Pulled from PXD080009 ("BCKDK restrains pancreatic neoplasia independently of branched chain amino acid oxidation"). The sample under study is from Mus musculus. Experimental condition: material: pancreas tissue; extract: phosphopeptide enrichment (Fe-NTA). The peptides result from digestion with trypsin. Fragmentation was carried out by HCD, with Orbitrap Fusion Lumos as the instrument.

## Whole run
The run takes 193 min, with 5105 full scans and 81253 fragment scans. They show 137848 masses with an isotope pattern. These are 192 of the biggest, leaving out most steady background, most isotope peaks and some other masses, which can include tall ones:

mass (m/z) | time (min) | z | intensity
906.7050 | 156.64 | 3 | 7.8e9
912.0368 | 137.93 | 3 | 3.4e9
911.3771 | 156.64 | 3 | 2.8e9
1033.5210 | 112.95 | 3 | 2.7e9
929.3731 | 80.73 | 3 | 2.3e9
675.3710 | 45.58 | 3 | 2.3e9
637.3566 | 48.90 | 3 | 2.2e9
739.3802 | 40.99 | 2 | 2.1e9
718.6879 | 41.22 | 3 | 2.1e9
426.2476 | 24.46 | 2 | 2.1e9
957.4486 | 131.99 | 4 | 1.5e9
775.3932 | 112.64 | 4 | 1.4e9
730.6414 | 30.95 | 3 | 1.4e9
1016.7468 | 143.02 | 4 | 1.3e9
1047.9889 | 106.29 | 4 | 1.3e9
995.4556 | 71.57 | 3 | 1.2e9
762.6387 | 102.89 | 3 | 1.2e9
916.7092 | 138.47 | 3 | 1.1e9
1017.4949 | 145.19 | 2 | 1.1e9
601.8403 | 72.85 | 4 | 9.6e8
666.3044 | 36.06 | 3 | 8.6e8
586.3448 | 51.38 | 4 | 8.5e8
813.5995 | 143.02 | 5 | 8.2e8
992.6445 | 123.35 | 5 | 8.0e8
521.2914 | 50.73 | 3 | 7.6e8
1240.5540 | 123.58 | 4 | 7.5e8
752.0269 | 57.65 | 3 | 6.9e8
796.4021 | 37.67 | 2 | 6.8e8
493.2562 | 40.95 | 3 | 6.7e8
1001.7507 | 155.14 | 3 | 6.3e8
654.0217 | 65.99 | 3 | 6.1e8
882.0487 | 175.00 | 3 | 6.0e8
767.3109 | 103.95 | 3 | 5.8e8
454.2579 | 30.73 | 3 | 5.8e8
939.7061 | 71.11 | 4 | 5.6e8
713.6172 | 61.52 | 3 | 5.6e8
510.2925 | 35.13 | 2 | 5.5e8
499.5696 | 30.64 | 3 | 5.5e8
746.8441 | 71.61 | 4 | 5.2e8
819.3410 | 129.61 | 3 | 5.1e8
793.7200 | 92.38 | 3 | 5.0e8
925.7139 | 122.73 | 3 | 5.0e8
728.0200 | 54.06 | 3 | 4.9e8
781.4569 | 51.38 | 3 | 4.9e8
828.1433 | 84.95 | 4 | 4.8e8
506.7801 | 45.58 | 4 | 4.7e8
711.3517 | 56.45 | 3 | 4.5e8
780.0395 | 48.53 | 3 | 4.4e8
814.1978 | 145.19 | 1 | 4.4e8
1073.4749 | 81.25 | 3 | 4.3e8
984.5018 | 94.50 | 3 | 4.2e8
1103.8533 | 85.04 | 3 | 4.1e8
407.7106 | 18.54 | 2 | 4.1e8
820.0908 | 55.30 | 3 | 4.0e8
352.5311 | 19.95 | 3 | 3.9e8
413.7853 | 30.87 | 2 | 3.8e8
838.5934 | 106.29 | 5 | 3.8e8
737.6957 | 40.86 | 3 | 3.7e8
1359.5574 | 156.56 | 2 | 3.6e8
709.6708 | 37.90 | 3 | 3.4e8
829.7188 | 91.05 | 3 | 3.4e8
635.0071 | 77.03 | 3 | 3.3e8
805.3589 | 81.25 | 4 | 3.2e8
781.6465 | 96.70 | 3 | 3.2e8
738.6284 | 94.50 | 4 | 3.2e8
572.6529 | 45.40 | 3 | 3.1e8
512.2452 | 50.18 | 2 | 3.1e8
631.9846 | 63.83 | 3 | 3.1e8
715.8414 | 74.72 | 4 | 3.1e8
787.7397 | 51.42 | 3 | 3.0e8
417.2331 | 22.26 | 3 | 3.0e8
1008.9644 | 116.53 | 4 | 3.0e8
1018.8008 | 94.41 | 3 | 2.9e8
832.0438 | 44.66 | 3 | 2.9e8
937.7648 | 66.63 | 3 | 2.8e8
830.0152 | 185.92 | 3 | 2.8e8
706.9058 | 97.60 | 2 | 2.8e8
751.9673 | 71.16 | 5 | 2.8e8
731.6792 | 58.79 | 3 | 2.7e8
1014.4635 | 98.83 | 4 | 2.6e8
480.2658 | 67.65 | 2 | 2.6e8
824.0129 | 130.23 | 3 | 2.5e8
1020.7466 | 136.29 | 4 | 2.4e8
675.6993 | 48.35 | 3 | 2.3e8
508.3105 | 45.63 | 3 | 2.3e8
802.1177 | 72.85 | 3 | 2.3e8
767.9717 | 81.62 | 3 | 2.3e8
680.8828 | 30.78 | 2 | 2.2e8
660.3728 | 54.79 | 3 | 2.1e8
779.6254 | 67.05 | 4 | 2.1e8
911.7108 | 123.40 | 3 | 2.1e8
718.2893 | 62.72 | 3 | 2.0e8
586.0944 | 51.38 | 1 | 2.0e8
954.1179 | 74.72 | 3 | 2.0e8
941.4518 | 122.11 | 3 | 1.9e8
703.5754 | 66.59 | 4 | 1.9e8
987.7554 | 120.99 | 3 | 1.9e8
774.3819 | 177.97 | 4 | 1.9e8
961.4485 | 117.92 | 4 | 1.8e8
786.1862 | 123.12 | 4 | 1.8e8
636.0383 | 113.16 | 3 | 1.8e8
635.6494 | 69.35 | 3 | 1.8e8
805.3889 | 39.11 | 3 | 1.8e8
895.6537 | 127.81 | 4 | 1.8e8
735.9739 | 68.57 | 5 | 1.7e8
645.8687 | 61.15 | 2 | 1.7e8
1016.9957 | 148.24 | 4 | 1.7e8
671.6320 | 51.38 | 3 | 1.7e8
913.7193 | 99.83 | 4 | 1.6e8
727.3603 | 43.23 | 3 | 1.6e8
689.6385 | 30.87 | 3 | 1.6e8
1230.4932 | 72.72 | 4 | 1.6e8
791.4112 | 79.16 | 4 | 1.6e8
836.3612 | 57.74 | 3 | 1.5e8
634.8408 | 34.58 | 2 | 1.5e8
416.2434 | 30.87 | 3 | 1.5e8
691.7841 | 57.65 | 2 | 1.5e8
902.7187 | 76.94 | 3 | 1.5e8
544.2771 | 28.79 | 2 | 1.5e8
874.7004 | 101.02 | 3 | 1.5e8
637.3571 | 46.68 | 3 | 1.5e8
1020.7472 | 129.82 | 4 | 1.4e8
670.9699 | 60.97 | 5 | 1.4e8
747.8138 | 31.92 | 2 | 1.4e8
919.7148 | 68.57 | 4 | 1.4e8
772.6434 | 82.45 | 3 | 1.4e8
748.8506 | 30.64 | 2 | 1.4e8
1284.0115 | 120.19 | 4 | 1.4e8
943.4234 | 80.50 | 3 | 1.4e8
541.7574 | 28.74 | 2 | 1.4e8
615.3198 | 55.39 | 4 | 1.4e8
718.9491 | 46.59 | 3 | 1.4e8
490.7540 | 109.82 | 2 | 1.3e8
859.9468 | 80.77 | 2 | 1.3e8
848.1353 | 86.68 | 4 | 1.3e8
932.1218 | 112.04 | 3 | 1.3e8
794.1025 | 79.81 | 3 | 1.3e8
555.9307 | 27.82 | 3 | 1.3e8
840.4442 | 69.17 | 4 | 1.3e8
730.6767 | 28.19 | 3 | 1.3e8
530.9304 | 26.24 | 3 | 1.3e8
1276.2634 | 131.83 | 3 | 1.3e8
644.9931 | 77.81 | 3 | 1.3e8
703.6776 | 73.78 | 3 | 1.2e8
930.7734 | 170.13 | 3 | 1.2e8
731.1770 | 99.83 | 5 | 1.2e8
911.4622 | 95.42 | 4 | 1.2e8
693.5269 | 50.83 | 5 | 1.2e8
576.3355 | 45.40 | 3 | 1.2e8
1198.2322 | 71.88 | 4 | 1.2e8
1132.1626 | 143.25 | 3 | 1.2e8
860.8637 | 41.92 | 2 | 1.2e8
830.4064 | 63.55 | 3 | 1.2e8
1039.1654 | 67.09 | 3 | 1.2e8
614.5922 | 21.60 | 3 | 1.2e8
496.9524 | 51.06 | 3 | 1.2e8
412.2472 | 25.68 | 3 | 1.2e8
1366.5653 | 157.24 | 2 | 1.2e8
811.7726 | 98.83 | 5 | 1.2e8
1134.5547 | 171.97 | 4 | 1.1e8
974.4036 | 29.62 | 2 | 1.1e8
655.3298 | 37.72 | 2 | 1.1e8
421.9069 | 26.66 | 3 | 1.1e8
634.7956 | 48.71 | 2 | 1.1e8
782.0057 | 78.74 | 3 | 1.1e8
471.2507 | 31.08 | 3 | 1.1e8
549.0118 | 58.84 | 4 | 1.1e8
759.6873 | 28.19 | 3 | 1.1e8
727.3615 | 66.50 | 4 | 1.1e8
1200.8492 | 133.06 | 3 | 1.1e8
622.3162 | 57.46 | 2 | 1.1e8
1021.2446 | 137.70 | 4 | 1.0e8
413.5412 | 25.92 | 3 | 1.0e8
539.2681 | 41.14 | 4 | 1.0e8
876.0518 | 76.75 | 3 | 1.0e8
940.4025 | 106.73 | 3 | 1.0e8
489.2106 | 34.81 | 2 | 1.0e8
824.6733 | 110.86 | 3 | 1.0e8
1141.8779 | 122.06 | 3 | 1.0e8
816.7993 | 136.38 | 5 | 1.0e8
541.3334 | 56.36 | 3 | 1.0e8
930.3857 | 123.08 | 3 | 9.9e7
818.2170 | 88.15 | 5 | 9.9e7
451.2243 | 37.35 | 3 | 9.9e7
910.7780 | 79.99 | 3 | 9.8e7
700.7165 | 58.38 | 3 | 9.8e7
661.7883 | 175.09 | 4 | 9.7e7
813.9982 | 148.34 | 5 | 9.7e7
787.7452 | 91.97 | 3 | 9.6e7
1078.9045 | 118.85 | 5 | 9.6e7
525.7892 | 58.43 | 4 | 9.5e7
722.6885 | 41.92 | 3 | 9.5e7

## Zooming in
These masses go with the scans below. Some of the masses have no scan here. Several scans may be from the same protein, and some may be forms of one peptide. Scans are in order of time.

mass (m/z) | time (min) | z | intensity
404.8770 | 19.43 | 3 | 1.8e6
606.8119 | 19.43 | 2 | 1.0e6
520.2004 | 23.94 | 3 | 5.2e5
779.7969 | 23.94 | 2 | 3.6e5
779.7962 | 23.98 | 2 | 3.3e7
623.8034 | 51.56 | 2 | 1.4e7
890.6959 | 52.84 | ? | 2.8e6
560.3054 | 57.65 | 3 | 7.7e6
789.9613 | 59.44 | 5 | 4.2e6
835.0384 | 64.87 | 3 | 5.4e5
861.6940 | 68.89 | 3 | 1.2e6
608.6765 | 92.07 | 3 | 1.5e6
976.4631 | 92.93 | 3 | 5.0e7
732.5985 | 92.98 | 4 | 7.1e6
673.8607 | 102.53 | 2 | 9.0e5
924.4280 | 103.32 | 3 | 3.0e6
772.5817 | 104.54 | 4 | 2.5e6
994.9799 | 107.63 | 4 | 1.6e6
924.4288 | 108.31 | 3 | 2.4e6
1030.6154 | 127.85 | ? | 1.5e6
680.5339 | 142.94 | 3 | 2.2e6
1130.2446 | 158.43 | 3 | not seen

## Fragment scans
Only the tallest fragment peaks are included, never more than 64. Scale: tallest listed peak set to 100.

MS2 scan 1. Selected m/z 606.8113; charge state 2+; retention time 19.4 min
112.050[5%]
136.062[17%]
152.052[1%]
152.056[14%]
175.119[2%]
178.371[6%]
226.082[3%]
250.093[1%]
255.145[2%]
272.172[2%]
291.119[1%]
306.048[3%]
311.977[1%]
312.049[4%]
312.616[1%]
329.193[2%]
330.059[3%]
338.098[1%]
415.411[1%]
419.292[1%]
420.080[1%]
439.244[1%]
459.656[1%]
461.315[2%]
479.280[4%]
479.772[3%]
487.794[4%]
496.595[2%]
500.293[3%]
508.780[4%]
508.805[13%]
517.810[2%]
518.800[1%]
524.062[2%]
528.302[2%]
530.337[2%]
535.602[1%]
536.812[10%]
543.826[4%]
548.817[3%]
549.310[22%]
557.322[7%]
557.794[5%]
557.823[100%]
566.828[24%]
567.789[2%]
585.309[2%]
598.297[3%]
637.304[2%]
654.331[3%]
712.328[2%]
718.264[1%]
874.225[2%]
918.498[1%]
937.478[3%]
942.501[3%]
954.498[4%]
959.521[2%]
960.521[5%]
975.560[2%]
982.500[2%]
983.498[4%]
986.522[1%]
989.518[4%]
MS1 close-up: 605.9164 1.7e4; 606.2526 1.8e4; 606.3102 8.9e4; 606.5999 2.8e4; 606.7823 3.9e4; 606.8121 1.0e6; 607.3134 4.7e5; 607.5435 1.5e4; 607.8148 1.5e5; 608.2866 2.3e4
Fragment assignments: 557.823 (precursor-H3PO4++), 654.331 (y6-H3PO4), 598.297 (precursor-NH3++), 175.119 (y1), 461.315 (b1), 255.145 (y2-NH3), 272.172 (y2), 585.309 (y5), 530.337 (b2-H3PO4), 329.193 (y3), 439.244 (y4-H2O)
Suggested sequence: (tmtpro)-RS(ph)QQGPR (confidence 98%)
From: Eukaryotic translation initiation factor 4 gamma 1 (Eif4g1, Q6NZJ6)

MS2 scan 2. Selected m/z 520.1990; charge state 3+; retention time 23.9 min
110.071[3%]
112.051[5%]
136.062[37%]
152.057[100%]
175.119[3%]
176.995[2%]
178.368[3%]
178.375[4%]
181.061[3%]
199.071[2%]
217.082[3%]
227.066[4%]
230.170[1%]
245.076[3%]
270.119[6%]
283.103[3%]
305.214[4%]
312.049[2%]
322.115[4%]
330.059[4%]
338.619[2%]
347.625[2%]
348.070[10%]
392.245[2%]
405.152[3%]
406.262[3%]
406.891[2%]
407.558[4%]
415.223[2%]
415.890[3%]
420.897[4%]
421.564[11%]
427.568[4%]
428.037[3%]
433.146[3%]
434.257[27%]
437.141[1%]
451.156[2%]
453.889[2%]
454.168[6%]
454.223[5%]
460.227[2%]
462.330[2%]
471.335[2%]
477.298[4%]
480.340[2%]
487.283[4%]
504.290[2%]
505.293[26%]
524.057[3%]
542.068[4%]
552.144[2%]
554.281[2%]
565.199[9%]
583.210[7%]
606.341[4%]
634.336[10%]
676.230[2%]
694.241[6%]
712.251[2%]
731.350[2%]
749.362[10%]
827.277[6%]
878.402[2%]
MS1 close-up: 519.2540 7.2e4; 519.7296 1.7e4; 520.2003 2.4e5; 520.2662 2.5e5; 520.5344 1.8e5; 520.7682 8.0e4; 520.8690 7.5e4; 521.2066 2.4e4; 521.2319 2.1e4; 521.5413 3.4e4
Fragment assignments: 434.257 (b1), 505.293 (b2), 634.336 (b3), 749.362 (b4), 583.210 (y5-H3PO4), 270.119 (y2), 454.168 (y4-H3PO4), 827.277 (y7-H3PO4), 305.214 (intact tag), 477.298 (a2), 487.283 (b2-H2O), 606.341 (a3), 406.262 (a1), 110.071 (immonium H), 878.402 (b5), 552.144 (y4), 731.350 (b4-H2O), 712.251 (y6-H3PO4)
Suggested sequence: (tmtpro)-EAEDEES(ph)DHN (confidence 99%)
From: Eukaryotic translation initiation factor 4 gamma 1 (Eif4g1, Q6NZJ6)

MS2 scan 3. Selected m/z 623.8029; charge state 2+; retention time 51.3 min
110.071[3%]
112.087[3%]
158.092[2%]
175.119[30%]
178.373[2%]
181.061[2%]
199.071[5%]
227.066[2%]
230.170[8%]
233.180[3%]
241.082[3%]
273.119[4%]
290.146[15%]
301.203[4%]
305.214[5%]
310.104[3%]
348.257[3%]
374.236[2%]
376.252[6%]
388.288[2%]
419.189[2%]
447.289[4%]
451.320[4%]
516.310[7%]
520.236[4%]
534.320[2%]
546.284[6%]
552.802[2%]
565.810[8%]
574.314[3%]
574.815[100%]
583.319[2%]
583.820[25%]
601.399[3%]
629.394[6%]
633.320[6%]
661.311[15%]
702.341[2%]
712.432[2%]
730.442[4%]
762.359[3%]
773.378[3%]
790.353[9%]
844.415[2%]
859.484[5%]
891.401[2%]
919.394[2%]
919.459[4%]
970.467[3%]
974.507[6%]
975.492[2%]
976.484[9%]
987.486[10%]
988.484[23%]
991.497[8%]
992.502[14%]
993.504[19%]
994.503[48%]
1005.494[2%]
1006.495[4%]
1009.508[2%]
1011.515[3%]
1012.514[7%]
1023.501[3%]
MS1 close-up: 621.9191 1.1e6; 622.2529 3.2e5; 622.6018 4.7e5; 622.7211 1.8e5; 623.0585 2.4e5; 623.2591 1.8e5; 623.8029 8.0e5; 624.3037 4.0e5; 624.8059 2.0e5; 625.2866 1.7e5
Fragment assignments: 574.815 (precursor-H3PO4++), 175.119 (y1), 290.146 (y2), 516.310 (b3-H3PO4), 376.252 (b1), 629.394 (b4-H3PO4), 974.507 (b7-H3PO4), 633.320 (y5), 305.214 (intact tag), 859.484 (b6-H3PO4), 730.442 (b5-H3PO4), 447.289 (b2), 273.119 (y2-NH3), 520.236 (y4), 773.378 (y7-H3PO4), 348.257 (a1), 112.087 (immonium R-NH3), 158.092 (y1-NH3), 419.189 (y3), 702.341 (y6-H3PO4)
Suggested sequence: (tmtpro)-AAS(ph)LTEDR (confidence 99%)
From: Eukaryotic translation initiation factor 4 gamma 1 (Eif4g1, Q6NZJ6)

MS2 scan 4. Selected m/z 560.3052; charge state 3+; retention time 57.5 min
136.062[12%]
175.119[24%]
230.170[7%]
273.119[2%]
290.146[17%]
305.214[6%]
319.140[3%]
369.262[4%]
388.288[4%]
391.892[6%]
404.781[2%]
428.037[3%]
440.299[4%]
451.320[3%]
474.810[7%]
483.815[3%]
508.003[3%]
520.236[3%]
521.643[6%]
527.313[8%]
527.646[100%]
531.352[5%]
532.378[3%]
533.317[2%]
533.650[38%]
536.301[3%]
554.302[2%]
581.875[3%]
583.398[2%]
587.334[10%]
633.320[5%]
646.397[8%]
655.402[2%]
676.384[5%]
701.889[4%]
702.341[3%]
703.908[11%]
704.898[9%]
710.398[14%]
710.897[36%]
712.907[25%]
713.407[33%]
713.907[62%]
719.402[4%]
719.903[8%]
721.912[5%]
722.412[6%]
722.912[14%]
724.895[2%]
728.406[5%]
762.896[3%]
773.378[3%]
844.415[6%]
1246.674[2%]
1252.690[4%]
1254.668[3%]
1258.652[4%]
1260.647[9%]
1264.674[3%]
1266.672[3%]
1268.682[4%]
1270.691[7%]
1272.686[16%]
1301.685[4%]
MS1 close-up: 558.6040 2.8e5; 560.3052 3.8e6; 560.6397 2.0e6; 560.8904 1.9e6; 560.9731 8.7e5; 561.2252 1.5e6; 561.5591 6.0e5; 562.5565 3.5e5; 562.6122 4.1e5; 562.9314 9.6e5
Compared with scan 3, the neutral mass is about 432.30 Da heavier. Recurring here: scan 3's y1, y2, y4 and y5.
Fragment assignments: 527.646 (precursor-H3PO4+++), 175.119 (y1), 290.146 (y2), 703.908 (b8-H3PO4++), 646.397 (b7-H3PO4++), 474.810 (b4-H3PO4++), 844.415 (y8-H3PO4), 305.214 (intact tag), 531.352 (b5-H3PO4++), 633.320 (y5), 440.299 (b3++), 369.262 (b1++), 581.875 (b6-H3PO4++), 520.236 (y4), 702.341 (y6-H3PO4), 773.378 (y7-H3PO4), 404.781 (b2++), 554.302 (precursor-H2O+++), 273.119 (y2-NH3)
Suggested sequence: (tmtpro)-K(tmtpro)AAS(ph)LTEDR (confidence 99%)
From: Eukaryotic translation initiation factor 4 gamma 1 (Eif4g1, Q6NZJ6)

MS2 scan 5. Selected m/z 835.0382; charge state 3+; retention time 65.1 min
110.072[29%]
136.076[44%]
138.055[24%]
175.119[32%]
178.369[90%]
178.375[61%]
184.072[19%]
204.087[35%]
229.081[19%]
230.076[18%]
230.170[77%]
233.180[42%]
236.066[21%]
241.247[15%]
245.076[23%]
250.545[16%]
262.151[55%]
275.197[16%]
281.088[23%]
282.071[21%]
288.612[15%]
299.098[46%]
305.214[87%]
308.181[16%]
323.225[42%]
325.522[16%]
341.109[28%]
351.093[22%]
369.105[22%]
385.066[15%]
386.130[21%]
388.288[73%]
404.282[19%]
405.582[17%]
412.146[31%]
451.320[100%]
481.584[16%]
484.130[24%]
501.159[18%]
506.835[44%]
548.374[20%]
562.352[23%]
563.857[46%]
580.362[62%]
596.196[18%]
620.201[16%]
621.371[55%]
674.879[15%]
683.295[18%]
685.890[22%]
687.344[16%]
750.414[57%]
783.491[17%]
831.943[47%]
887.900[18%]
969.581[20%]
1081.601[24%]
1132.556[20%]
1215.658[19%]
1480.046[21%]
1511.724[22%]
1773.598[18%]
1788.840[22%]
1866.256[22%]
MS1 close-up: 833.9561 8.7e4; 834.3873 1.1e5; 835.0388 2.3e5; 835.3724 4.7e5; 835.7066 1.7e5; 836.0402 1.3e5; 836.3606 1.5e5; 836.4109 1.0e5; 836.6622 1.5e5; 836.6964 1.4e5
Fragment assignments: 451.320 (y1), 305.214 (intact tag), 580.362 (y2), 750.414 (y7++), 621.371 (y5++), 831.943 (y8++), 563.857 (y4++), 506.835 (y3++), 136.076 (immonium Y), 412.146 (b4-H3PO4), 562.352 (y2-H2O), 685.890 (y6++), 229.081 (b2)
Suggested sequence: (ac)-ADNS(ph)SDEYEEDNK(tmtpro)EK(tmtpro) (confidence 70%) or (ac)-ADNSS(ph)DEYEEDNK(tmtpro)EK(tmtpro) (confidence 30%)
Positional isomers that this scan does not fully resolve.
From: Intraflagellar transport protein 46 homolog (Ift46, Q9DB07)

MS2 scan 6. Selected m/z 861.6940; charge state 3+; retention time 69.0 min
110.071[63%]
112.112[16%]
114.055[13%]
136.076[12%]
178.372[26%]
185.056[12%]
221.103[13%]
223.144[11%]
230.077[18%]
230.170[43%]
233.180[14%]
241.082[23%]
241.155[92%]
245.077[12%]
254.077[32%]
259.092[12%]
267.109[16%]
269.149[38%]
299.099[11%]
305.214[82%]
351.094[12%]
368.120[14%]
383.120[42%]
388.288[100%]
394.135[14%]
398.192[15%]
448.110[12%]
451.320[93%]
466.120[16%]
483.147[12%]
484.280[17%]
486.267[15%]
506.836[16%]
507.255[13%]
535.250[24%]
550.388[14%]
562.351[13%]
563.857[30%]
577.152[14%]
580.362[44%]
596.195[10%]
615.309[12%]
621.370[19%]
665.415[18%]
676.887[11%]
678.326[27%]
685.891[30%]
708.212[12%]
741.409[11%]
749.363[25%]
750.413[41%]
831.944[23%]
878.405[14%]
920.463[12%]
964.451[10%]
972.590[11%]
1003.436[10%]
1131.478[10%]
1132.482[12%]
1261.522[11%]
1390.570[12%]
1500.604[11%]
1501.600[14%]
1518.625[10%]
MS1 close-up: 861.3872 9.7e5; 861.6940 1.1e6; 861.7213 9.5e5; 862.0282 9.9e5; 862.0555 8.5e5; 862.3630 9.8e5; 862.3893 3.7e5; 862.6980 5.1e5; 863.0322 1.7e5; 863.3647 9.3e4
Fragment assignments: 451.320 (y1), 305.214 (intact tag), 580.362 (y2), 750.413 (y7++), 685.891 (y6++), 563.857 (y4++), 831.944 (y8++), 621.370 (y5++), 506.836 (y3++), 562.351 (y2-H2O), 114.055 (b1), 136.076 (immonium Y), 741.409 (y7-H2O++), 676.887 (y6-H2O++)
Suggested sequence: (ac)-ADNS(ph)S(ph)DEYEEDNK(tmtpro)EK(tmtpro) (confidence 98%)
From: Intraflagellar transport protein 46 homolog (Ift46, Q9DB07)

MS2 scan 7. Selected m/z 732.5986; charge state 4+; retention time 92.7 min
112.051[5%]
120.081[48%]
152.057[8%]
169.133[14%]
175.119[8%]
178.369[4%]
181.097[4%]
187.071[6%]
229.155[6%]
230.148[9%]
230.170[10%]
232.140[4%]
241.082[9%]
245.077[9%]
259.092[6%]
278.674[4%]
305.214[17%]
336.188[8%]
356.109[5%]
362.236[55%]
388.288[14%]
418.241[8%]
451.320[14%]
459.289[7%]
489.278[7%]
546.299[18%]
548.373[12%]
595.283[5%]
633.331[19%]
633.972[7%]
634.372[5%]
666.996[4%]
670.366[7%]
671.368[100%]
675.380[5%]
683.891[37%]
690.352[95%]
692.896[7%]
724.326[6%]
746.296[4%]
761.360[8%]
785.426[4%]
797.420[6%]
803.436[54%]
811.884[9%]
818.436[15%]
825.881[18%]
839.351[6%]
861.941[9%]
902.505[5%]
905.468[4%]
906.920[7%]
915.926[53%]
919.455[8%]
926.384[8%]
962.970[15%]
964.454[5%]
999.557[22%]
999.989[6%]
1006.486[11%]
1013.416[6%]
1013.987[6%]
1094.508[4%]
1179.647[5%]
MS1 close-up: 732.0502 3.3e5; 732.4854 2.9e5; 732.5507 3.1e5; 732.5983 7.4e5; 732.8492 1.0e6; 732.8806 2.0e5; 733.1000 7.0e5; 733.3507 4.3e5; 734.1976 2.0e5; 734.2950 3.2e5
Fragment assignments: 671.368 (b4), 690.352 (y8), 362.236 (b1), 803.436 (y9), 915.926 (b14-H3PO4++), 120.081 (immonium F), 999.557 (y11), 633.331 (y7), 825.881 (b12++), 546.299 (y6), 305.214 (intact tag), 962.970 (y19-H3PO4++), 818.436 (b5), 1006.486 (y20-H3PO4++), 861.941 (y17-H3PO4++), 241.082 (internal EE-H2O), 245.077 (internal DE), 418.241 (y4), 761.360 (b11++), 919.455 (y18-H3PO4++), 175.119 (y1), 459.289 (b2), 489.278 (y5), 797.420 (y16-H3PO4++), 259.092 (internal EE), 1013.987 (b16-H3PO4++), 902.505 (y10), 964.454 (b15-H3PO4++), 1179.647 (y13-H3PO4), 232.140 (y2), 905.468 (b6), 785.426 (y9-H2O)
Suggested sequence: (tmtpro)-GPPDFSSDEEREPT(ph)PVLGSGASVGR (confidence 99%)
From: Lamina-associated polypeptide 2, isoforms beta/delta/epsilon/gamma (Tmpo, Q61029)

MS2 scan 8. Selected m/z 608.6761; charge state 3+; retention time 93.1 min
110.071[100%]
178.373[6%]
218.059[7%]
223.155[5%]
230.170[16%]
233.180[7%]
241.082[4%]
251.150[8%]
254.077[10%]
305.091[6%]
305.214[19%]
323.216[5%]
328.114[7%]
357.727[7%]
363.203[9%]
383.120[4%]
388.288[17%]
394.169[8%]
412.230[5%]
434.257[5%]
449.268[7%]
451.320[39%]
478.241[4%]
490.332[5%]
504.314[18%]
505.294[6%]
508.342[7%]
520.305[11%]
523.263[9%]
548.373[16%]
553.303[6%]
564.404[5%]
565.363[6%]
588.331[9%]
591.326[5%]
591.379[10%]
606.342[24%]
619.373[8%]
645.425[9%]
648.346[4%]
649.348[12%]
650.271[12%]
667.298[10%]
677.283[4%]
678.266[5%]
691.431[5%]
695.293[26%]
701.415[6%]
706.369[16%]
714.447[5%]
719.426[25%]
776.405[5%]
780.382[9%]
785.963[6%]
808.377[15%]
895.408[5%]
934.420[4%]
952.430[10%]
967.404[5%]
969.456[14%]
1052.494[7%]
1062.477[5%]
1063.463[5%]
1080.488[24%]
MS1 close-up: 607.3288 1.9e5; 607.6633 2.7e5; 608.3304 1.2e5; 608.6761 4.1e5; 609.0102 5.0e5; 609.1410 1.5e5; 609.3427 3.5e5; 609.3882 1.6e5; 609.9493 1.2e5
Fragment assignments: 451.320 (y1), 719.426 (b4), 606.342 (b3), 305.214 (intact tag), 504.314 (y7-H3PO4++), 548.373 (y2), 645.425 (y3), 588.331 (b3-H2O), 357.727 (y4-H3PO4++), 701.415 (b4-H2O), 505.294 (b2), 553.303 (y7++), 323.216 (y3++), 691.431 (a4), 714.447 (y4-H3PO4), 434.257 (b1)
Suggested sequence: (tmtpro)-EATLPPVS(ph)PPK(tmtpro) (confidence 99%)
From: Eukaryotic translation initiation factor 4 gamma 1 (Eif4g1, Q6NZJ6)

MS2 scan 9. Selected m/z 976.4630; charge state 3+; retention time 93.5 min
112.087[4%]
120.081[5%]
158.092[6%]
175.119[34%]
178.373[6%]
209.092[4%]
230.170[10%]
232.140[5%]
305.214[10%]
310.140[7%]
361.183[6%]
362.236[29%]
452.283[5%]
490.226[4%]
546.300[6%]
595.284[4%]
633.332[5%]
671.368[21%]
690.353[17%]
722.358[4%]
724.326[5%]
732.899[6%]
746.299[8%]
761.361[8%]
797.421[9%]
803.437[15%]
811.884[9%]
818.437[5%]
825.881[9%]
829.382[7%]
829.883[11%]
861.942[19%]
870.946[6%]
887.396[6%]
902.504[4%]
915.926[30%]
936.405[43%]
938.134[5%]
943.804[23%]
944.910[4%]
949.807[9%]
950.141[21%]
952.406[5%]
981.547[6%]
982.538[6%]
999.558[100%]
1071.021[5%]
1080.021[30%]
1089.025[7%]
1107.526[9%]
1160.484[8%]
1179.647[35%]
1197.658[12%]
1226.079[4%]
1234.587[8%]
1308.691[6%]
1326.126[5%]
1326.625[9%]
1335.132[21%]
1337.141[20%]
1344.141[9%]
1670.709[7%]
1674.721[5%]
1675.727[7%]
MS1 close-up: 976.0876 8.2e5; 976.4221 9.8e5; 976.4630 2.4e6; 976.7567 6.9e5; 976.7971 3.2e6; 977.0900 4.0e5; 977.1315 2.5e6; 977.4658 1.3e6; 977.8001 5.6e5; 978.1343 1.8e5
The same neutral mass as scan 7, at another charge. Recurring here: that scan's y1, y2, y6, y7, y8, y9, y10 and y11.
Fragment assignments: 999.558 (y11), 1179.647 (y13-H3PO4), 175.119 (y1), 915.926 (b14-H3PO4++), 1080.021 (y21-H3PO4++), 362.236 (b1), 943.804 (precursor-H3PO4+++), 671.368 (b4), 861.942 (y17-H3PO4++), 690.353 (y8), 803.437 (y9), 305.214 (intact tag), 1107.526 (b8), 797.421 (y16-H3PO4++), 825.881 (b12++), 1234.587 (y24-H3PO4++), 761.361 (b11++), 310.140 (internal PPD), 732.899 (y15-H3PO4++), 981.547 (y11-H2O), 158.092 (y1-NH3), 1308.691 (y14-H3PO4), 546.300 (y6), 982.538 (y11-NH3), 818.437 (b5), 633.332 (y7), 232.140 (y2), 120.081 (immonium F), 112.087 (immonium R-NH3), 902.504 (y10)
Suggested sequence: (tmtpro)-GPPDFSSDEEREPT(ph)PVLGSGASVGR (confidence 99%)
From: Lamina-associated polypeptide 2, isoforms beta/delta/epsilon/gamma (Tmpo, Q61029)

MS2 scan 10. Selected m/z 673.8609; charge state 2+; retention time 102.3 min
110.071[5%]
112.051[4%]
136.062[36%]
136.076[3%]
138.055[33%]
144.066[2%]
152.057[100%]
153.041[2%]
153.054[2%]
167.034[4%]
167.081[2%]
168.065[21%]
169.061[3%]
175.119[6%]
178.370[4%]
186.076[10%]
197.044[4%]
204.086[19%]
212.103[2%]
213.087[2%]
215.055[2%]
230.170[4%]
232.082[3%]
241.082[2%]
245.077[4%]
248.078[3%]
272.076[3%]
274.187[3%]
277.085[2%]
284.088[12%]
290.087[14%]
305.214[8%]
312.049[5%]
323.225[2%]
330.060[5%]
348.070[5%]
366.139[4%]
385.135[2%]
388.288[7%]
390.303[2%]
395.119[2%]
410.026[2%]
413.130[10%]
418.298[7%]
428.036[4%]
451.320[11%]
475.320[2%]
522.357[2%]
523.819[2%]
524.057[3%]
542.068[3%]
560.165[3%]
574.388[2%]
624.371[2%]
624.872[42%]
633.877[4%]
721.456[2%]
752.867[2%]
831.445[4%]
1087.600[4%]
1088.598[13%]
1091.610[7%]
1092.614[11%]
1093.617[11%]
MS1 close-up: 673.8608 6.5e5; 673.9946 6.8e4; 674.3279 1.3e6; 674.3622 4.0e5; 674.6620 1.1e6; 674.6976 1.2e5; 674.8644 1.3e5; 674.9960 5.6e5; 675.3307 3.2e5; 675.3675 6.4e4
Fragment assignments: 624.872 (precursor-H3PO4++), 305.214 (intact tag), 418.298 (b1), 175.119 (y1), 831.445 (y8-H3PO4), 274.187 (y2), 390.303 (a1), 574.388 (b3), 475.320 (b2), 721.456 (b4)
Suggested sequence: (tmtpro)-IGVFNAS(ph)VR (confidence 90%)
From: Ras-related protein Rab-23 (Rab23, Q9D4I9)

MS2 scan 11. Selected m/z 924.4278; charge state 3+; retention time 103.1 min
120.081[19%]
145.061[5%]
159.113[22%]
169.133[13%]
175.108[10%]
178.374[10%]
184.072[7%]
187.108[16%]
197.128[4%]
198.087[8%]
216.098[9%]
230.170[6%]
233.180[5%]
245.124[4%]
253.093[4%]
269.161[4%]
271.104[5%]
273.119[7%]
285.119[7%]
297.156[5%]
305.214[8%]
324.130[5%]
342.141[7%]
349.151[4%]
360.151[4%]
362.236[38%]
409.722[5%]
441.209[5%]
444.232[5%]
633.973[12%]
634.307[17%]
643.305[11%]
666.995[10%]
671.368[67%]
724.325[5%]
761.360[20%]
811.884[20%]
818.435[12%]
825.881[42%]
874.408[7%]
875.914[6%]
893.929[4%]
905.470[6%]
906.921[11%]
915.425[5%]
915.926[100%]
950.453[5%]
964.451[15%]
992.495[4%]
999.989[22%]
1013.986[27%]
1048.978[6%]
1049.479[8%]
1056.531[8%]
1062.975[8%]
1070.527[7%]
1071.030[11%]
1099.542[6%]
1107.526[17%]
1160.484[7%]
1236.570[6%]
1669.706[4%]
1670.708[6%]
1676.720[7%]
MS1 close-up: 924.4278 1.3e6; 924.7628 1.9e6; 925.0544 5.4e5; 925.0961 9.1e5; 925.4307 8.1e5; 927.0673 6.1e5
Relative to scan 7, this peptide measures about 156.10 Da lighter. Recurring here: that scan's b1, b4, b5, b6, b11++ and b12++.
Fragment assignments: 915.926 (b14-H3PO4++), 671.368 (b4), 825.881 (b12++), 362.236 (b1), 1013.986 (b16-H3PO4++), 159.113 (internal SV-CO), 761.360 (b11++), 120.081 (immonium F), 1107.526 (b8), 187.108 (internal SV), 964.451 (b15-H3PO4++), 169.133 (internal PV-CO), 818.435 (b5), 1071.030 (b17-H3PO4++ isotope), 175.108 (y2), 216.098 (internal SGA), 198.087 (internal SGA-H2O), 1062.975 (b16++), 305.214 (intact tag), 874.408 (b13++), 1070.527 (b17-H3PO4++), 273.119 (internal GSGA), 905.470 (b6), 1236.570 (b9), 145.061 (internal GS), 992.495 (b7), 197.128 (internal PV)
Suggested sequence: (tmtpro)-GPPDFSSDEEREPT(ph)PVLGSGASVG (confidence 99%)
From: Lamina-associated polypeptide 2, isoforms beta/delta/epsilon/gamma (Tmpo, Q61029)

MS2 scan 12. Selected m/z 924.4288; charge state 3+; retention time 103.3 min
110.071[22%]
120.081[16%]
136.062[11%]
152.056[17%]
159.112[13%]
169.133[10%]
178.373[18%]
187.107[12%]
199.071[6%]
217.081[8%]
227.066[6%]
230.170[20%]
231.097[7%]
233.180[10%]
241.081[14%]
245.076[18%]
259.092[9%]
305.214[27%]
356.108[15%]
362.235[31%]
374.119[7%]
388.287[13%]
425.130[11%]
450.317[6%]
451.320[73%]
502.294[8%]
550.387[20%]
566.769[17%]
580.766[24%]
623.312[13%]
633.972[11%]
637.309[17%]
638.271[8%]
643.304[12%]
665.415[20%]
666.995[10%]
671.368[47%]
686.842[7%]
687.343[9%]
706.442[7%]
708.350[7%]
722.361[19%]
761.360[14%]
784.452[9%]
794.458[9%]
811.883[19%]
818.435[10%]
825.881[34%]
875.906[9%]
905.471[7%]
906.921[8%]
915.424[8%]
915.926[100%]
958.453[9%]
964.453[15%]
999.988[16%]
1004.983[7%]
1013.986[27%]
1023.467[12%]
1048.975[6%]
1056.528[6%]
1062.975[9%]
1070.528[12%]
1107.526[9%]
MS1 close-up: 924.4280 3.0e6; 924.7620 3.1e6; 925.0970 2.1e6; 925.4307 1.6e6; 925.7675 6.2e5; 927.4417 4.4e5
Same precursor as scan 11 and at about the same time. Shared peaks include that scan's b1, b4, b5, b6, b8, b11++, b12++ and b16++.
Fragment assignments: 915.926 (b14-H3PO4++), 671.368 (b4), 825.881 (b12++), 362.235 (b1), 305.214 (intact tag), 1013.986 (b16-H3PO4++), 120.081 (immonium F), 964.453 (b15-H3PO4++), 356.108 (internal DEE-H2O), 761.360 (b11++), 1070.528 (b17-H3PO4++), 818.435 (b5), 1107.526 (b8), 1062.975 (b16++), 905.471 (b6), 374.119 (internal DEE)
Suggested sequence: (tmtpro)-GPPDFSSDEEREPT(ph)PVLGSGASVG (confidence 90%)
From: Lamina-associated polypeptide 2, isoforms beta/delta/epsilon/gamma (Tmpo, Q61029)

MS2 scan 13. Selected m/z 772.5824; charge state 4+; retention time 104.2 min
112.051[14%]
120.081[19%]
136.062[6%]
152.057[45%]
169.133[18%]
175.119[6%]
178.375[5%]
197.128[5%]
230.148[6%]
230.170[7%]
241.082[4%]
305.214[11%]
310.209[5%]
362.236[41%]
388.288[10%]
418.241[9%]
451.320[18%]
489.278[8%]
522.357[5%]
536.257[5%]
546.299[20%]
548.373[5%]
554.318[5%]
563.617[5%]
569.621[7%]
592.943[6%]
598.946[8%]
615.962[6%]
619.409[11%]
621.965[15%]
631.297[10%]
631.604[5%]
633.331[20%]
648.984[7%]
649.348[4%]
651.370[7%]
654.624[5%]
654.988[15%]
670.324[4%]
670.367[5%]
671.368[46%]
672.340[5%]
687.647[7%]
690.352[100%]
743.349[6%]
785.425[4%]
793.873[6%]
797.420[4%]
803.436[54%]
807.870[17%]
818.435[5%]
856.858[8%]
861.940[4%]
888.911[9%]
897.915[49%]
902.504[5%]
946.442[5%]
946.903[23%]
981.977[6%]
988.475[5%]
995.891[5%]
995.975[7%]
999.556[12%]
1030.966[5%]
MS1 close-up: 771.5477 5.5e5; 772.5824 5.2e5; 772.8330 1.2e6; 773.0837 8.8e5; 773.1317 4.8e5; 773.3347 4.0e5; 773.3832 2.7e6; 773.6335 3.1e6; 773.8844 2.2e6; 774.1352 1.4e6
Relative to scan 9, this peptide measures about 159.93 Da heavier. The peaks in common include that scan's b5, y1, y6, y7, y8, y9, y10 and y11.
Fragment assignments: 690.352 (y8), 803.436 (y9), 671.368 (b4), 362.236 (b1), 546.299 (y6), 633.331 (y7), 120.081 (immonium F), 169.133 (internal PV-CO), 999.556 (y11), 305.214 (intact tag), 418.241 (y4), 489.278 (y5), 856.858 (b12-H3PO4++), 175.119 (y1), 818.435 (b5), 995.891 (b14-H3PO4++), 902.504 (y10), 672.340 (y8-H2O), 197.128 (internal PV), 797.420 (y16-H3PO4++), 861.940 (y17-H3PO4++), 785.425 (y9-H2O)
Suggested sequence: (tmtpro)-GPPDFS(ph)S(ph)DEEREPT(ph)PVLGSGASVGR (confidence 95%)
From: Lamina-associated polypeptide 2, isoforms beta/delta/epsilon/gamma (Tmpo, Q61029)

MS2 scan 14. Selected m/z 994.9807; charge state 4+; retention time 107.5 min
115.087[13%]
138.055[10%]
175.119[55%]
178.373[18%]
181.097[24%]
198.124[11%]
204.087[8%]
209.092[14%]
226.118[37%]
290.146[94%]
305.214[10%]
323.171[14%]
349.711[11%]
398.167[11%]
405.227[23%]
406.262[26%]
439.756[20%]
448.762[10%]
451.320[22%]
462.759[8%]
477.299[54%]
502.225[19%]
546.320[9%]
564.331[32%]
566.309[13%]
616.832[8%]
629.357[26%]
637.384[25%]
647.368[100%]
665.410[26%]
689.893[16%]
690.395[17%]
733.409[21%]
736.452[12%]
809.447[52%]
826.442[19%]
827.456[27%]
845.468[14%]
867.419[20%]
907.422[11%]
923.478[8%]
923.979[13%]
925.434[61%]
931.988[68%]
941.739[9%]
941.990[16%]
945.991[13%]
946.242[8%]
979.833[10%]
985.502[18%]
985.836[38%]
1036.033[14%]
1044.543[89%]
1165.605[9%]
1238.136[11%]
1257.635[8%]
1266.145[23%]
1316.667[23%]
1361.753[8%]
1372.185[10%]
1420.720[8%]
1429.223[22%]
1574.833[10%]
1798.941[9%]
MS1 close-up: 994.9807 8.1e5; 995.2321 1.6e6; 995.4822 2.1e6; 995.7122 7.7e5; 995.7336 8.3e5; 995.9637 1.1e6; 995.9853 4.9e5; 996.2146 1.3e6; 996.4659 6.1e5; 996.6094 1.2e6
Fragment assignments: 647.368 (b4-H3PO4), 290.146 (y2), 1044.543 (y19++), 931.988 (y17++), 925.434 (b6-H3PO4), 175.119 (y1), 477.299 (b2), 985.836 (y28+++ isotope), 226.118 (internal PQ), 564.331 (b3), 406.262 (b1), 1316.667 (y25++), 1266.145 (y24++), 1429.223 (y27++), 733.409 (y13++), 502.225 (y4), 826.442 (y15++), 985.502 (y28+++), 690.395 (y12++ isotope), 689.893 (y12++), 323.171 (internal PPQ), 1036.033 (y19-NH3++), 923.979 (y17-NH3++ isotope), 398.167 (internal PNGE), 198.124 (internal PQ-CO), 1372.185 (y26-NH3++), 305.214 (intact tag), 546.320 (b3-H2O), 1165.605 (y21++), 1257.635 (y24-NH3++), 923.478 (y17-NH3++), 1420.720 (y27-NH3++), 1361.753 (y12-NH3)
Suggested sequence: (tmtpro)-TAST(ph)PT(ph)PPQTGGSLEPQPNGESPQVAVIIRPDDR (confidence 80%) or (tmtpro)-TAST(ph)PTPPQT(ph)GGSLEPQPNGESPQVAVIIRPDDR (confidence 10%)
Positional isomers that this scan does not fully resolve.
From: Eukaryotic translation initiation factor 4 gamma 1 (Eif4g1, Q6NZJ6)

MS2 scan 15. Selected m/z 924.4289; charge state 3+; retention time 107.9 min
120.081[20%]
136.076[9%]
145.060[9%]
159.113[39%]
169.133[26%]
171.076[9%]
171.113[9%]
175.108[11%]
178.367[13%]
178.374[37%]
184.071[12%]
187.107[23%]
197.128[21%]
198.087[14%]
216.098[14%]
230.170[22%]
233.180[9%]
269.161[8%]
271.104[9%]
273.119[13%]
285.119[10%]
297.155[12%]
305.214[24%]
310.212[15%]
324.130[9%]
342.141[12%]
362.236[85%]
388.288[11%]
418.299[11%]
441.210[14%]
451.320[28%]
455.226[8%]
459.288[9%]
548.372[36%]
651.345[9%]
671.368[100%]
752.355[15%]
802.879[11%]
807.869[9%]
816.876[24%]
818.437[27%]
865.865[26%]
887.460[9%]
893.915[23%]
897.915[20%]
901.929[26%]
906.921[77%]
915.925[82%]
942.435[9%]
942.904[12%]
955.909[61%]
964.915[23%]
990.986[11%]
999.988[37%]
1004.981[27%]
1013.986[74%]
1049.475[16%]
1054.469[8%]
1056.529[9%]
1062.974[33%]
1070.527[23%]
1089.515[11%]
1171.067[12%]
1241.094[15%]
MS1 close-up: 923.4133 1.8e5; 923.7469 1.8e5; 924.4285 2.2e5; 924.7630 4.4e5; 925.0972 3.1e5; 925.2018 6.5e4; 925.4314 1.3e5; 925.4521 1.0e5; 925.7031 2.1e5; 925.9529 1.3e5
Same precursor as scan 12, but 5 min later. A modification may sit on another residue here, which would move the fragments between the two sites. Recurring here: scan 12's b1, b4, b5 and b16++.
Fragment assignments: 671.368 (b4), 362.236 (b1), 915.925 (b14-H3PO4++), 1013.986 (b16-H3PO4++), 955.909 (b14-H2O++), 159.113 (internal SV-CO), 1062.974 (b16++), 818.437 (b5), 169.133 (internal PV-CO), 865.865 (b12++), 305.214 (intact tag), 816.876 (b12-H3PO4++), 187.107 (internal SV), 964.915 (b14++), 1070.527 (b17-H3PO4++), 197.128 (internal PV), 120.081 (immonium F), 752.355 (b11-H3PO4++), 310.212 (internal PVL), 198.087 (internal SGA-H2O), 216.098 (internal SGA), 273.119 (internal GSGA), 1171.067 (b20-H3PO4++), 1089.515 (b8-H3PO4), 175.108 (y2), 459.288 (b2), 145.060 (internal GS), 171.113 (internal LG), 887.460 (b6-H3PO4)
Suggested sequence: (tmtpro)-GPPDFS(ph)SDEEREPTPVLGSGASVG (confidence 65%) or (tmtpro)-GPPDFSS(ph)DEEREPTPVLGSGASVG (confidence 30%)
Positional isomers that this scan does not fully resolve.
From: Lamina-associated polypeptide 2, isoforms beta/delta/epsilon/gamma (Tmpo, Q61029)

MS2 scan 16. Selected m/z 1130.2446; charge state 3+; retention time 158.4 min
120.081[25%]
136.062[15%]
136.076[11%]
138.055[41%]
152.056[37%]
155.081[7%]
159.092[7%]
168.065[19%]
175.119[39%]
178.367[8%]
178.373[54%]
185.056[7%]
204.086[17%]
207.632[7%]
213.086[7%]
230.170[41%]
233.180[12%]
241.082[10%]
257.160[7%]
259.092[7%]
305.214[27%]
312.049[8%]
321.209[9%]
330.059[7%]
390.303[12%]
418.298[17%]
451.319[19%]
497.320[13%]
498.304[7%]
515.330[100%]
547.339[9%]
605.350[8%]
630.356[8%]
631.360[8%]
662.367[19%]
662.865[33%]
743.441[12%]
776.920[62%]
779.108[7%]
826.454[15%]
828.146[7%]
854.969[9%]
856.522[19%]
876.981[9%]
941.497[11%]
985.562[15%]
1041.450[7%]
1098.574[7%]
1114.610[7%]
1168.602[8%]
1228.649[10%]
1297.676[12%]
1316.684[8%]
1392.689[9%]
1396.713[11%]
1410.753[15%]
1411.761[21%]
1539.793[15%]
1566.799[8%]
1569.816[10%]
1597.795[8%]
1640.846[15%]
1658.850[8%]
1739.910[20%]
Fragment assignments: 515.330 (y4), 776.920 (b8++), 175.119 (y1), 662.865 (b6++), 305.214 (intact tag), 856.522 (y7), 662.367 (b3), 418.298 (b1), 826.454 (b9++), 497.320 (y4-H2O), 743.441 (y6), 390.303 (a1), 941.497 (b11++), 547.339 (b2), 876.981 (b10++), 605.350 (b5++), 630.356 (y5), 498.304 (y4-NH3), 257.160 (y2-NH3)
Suggested sequence: (tmtpro)-LEDK(tmtpro)DDLDVTELS(ph)NEQLLDQLVR (confidence 90%) or (tmtpro)-LEDK(tmtpro)DDLDVT(ph)ELSNEQLLDQLVR (confidence 5%)
Positional isomers that this scan does not fully resolve.
From: a variant or close relative of Lamina-associated polypeptide 2, isoforms beta/delta/epsilon/gamma (Tmpo, Q61029)

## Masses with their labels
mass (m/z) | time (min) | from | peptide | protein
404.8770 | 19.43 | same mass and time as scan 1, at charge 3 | (tmtpro)-RS(ph)QQGPR | Eif4g1
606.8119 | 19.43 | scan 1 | (tmtpro)-RS(ph)QQGPR | Eif4g1
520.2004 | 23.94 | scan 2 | (tmtpro)-EAEDEES(ph)DHN | Eif4g1
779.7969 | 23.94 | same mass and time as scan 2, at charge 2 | (tmtpro)-EAEDEES(ph)DHN | Eif4g1
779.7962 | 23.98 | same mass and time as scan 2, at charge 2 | (tmtpro)-EAEDEES(ph)DHN | Eif4g1
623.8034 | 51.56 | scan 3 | (tmtpro)-AAS(ph)LTEDR | Eif4g1
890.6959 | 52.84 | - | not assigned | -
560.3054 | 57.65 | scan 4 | (tmtpro)-K(tmtpro)AAS(ph)LTEDR | Eif4g1
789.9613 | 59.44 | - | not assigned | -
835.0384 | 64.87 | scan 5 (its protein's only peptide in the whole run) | (ac)-ADNS(ph)SDEYEEDNK(tmtpro)EK(tmtpro) (site uncertain) | Ift46 (rests on one peptide)
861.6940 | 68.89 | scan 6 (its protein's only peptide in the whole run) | (ac)-ADNS(ph)S(ph)DEYEEDNK(tmtpro)EK(tmtpro) | Ift46 (rests on one peptide)
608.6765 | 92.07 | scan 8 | (tmtpro)-EATLPPVS(ph)PPK(tmtpro) | Eif4g1
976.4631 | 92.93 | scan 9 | (tmtpro)-GPPDFSSDEEREPT(ph)PVLGSGASVGR | Tmpo
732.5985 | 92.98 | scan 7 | (tmtpro)-GPPDFSSDEEREPT(ph)PVLGSGASVGR | Tmpo
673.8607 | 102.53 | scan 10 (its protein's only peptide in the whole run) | (tmtpro)-IGVFNAS(ph)VR | Rab23 (rests on one peptide)
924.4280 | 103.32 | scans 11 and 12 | (tmtpro)-GPPDFSSDEEREPT(ph)PVLGSGASVG | Tmpo
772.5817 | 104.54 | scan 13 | (tmtpro)-GPPDFS(ph)S(ph)DEEREPT(ph)PVLGSGASVGR | Tmpo
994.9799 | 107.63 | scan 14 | (tmtpro)-TAST(ph)PT(ph)PPQTGGSLEPQPNGESPQVAVIIRPDDR (site uncertain) | Eif4g1
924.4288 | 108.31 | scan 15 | (tmtpro)-GPPDFS(ph)SDEEREPTPVLGSGASVG (site uncertain) | Tmpo
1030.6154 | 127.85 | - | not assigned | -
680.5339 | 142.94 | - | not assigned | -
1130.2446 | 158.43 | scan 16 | (tmtpro)-LEDK(tmtpro)DDLDVTELS(ph)NEQLLDQLVR (site uncertain) | a variant or close relative of Tmpo

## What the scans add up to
- Scans 1, 2, 3, 4, 8 and 14: 6 peptides of Eukaryotic translation initiation factor 4 gamma 1 (Eif4g1, Q6NZJ6). These scans cover residues 209-242, 707-713, 1208-1216, 1224-1234 and 1591-1600 of its 1600 residues.
- Scans 7, 9, 11, 12, 13, 15 and 16: 3 peptides of Lamina-associated polypeptide 2, isoforms beta/delta/epsilon/gamma (Tmpo, Q61029) or of its close relatives.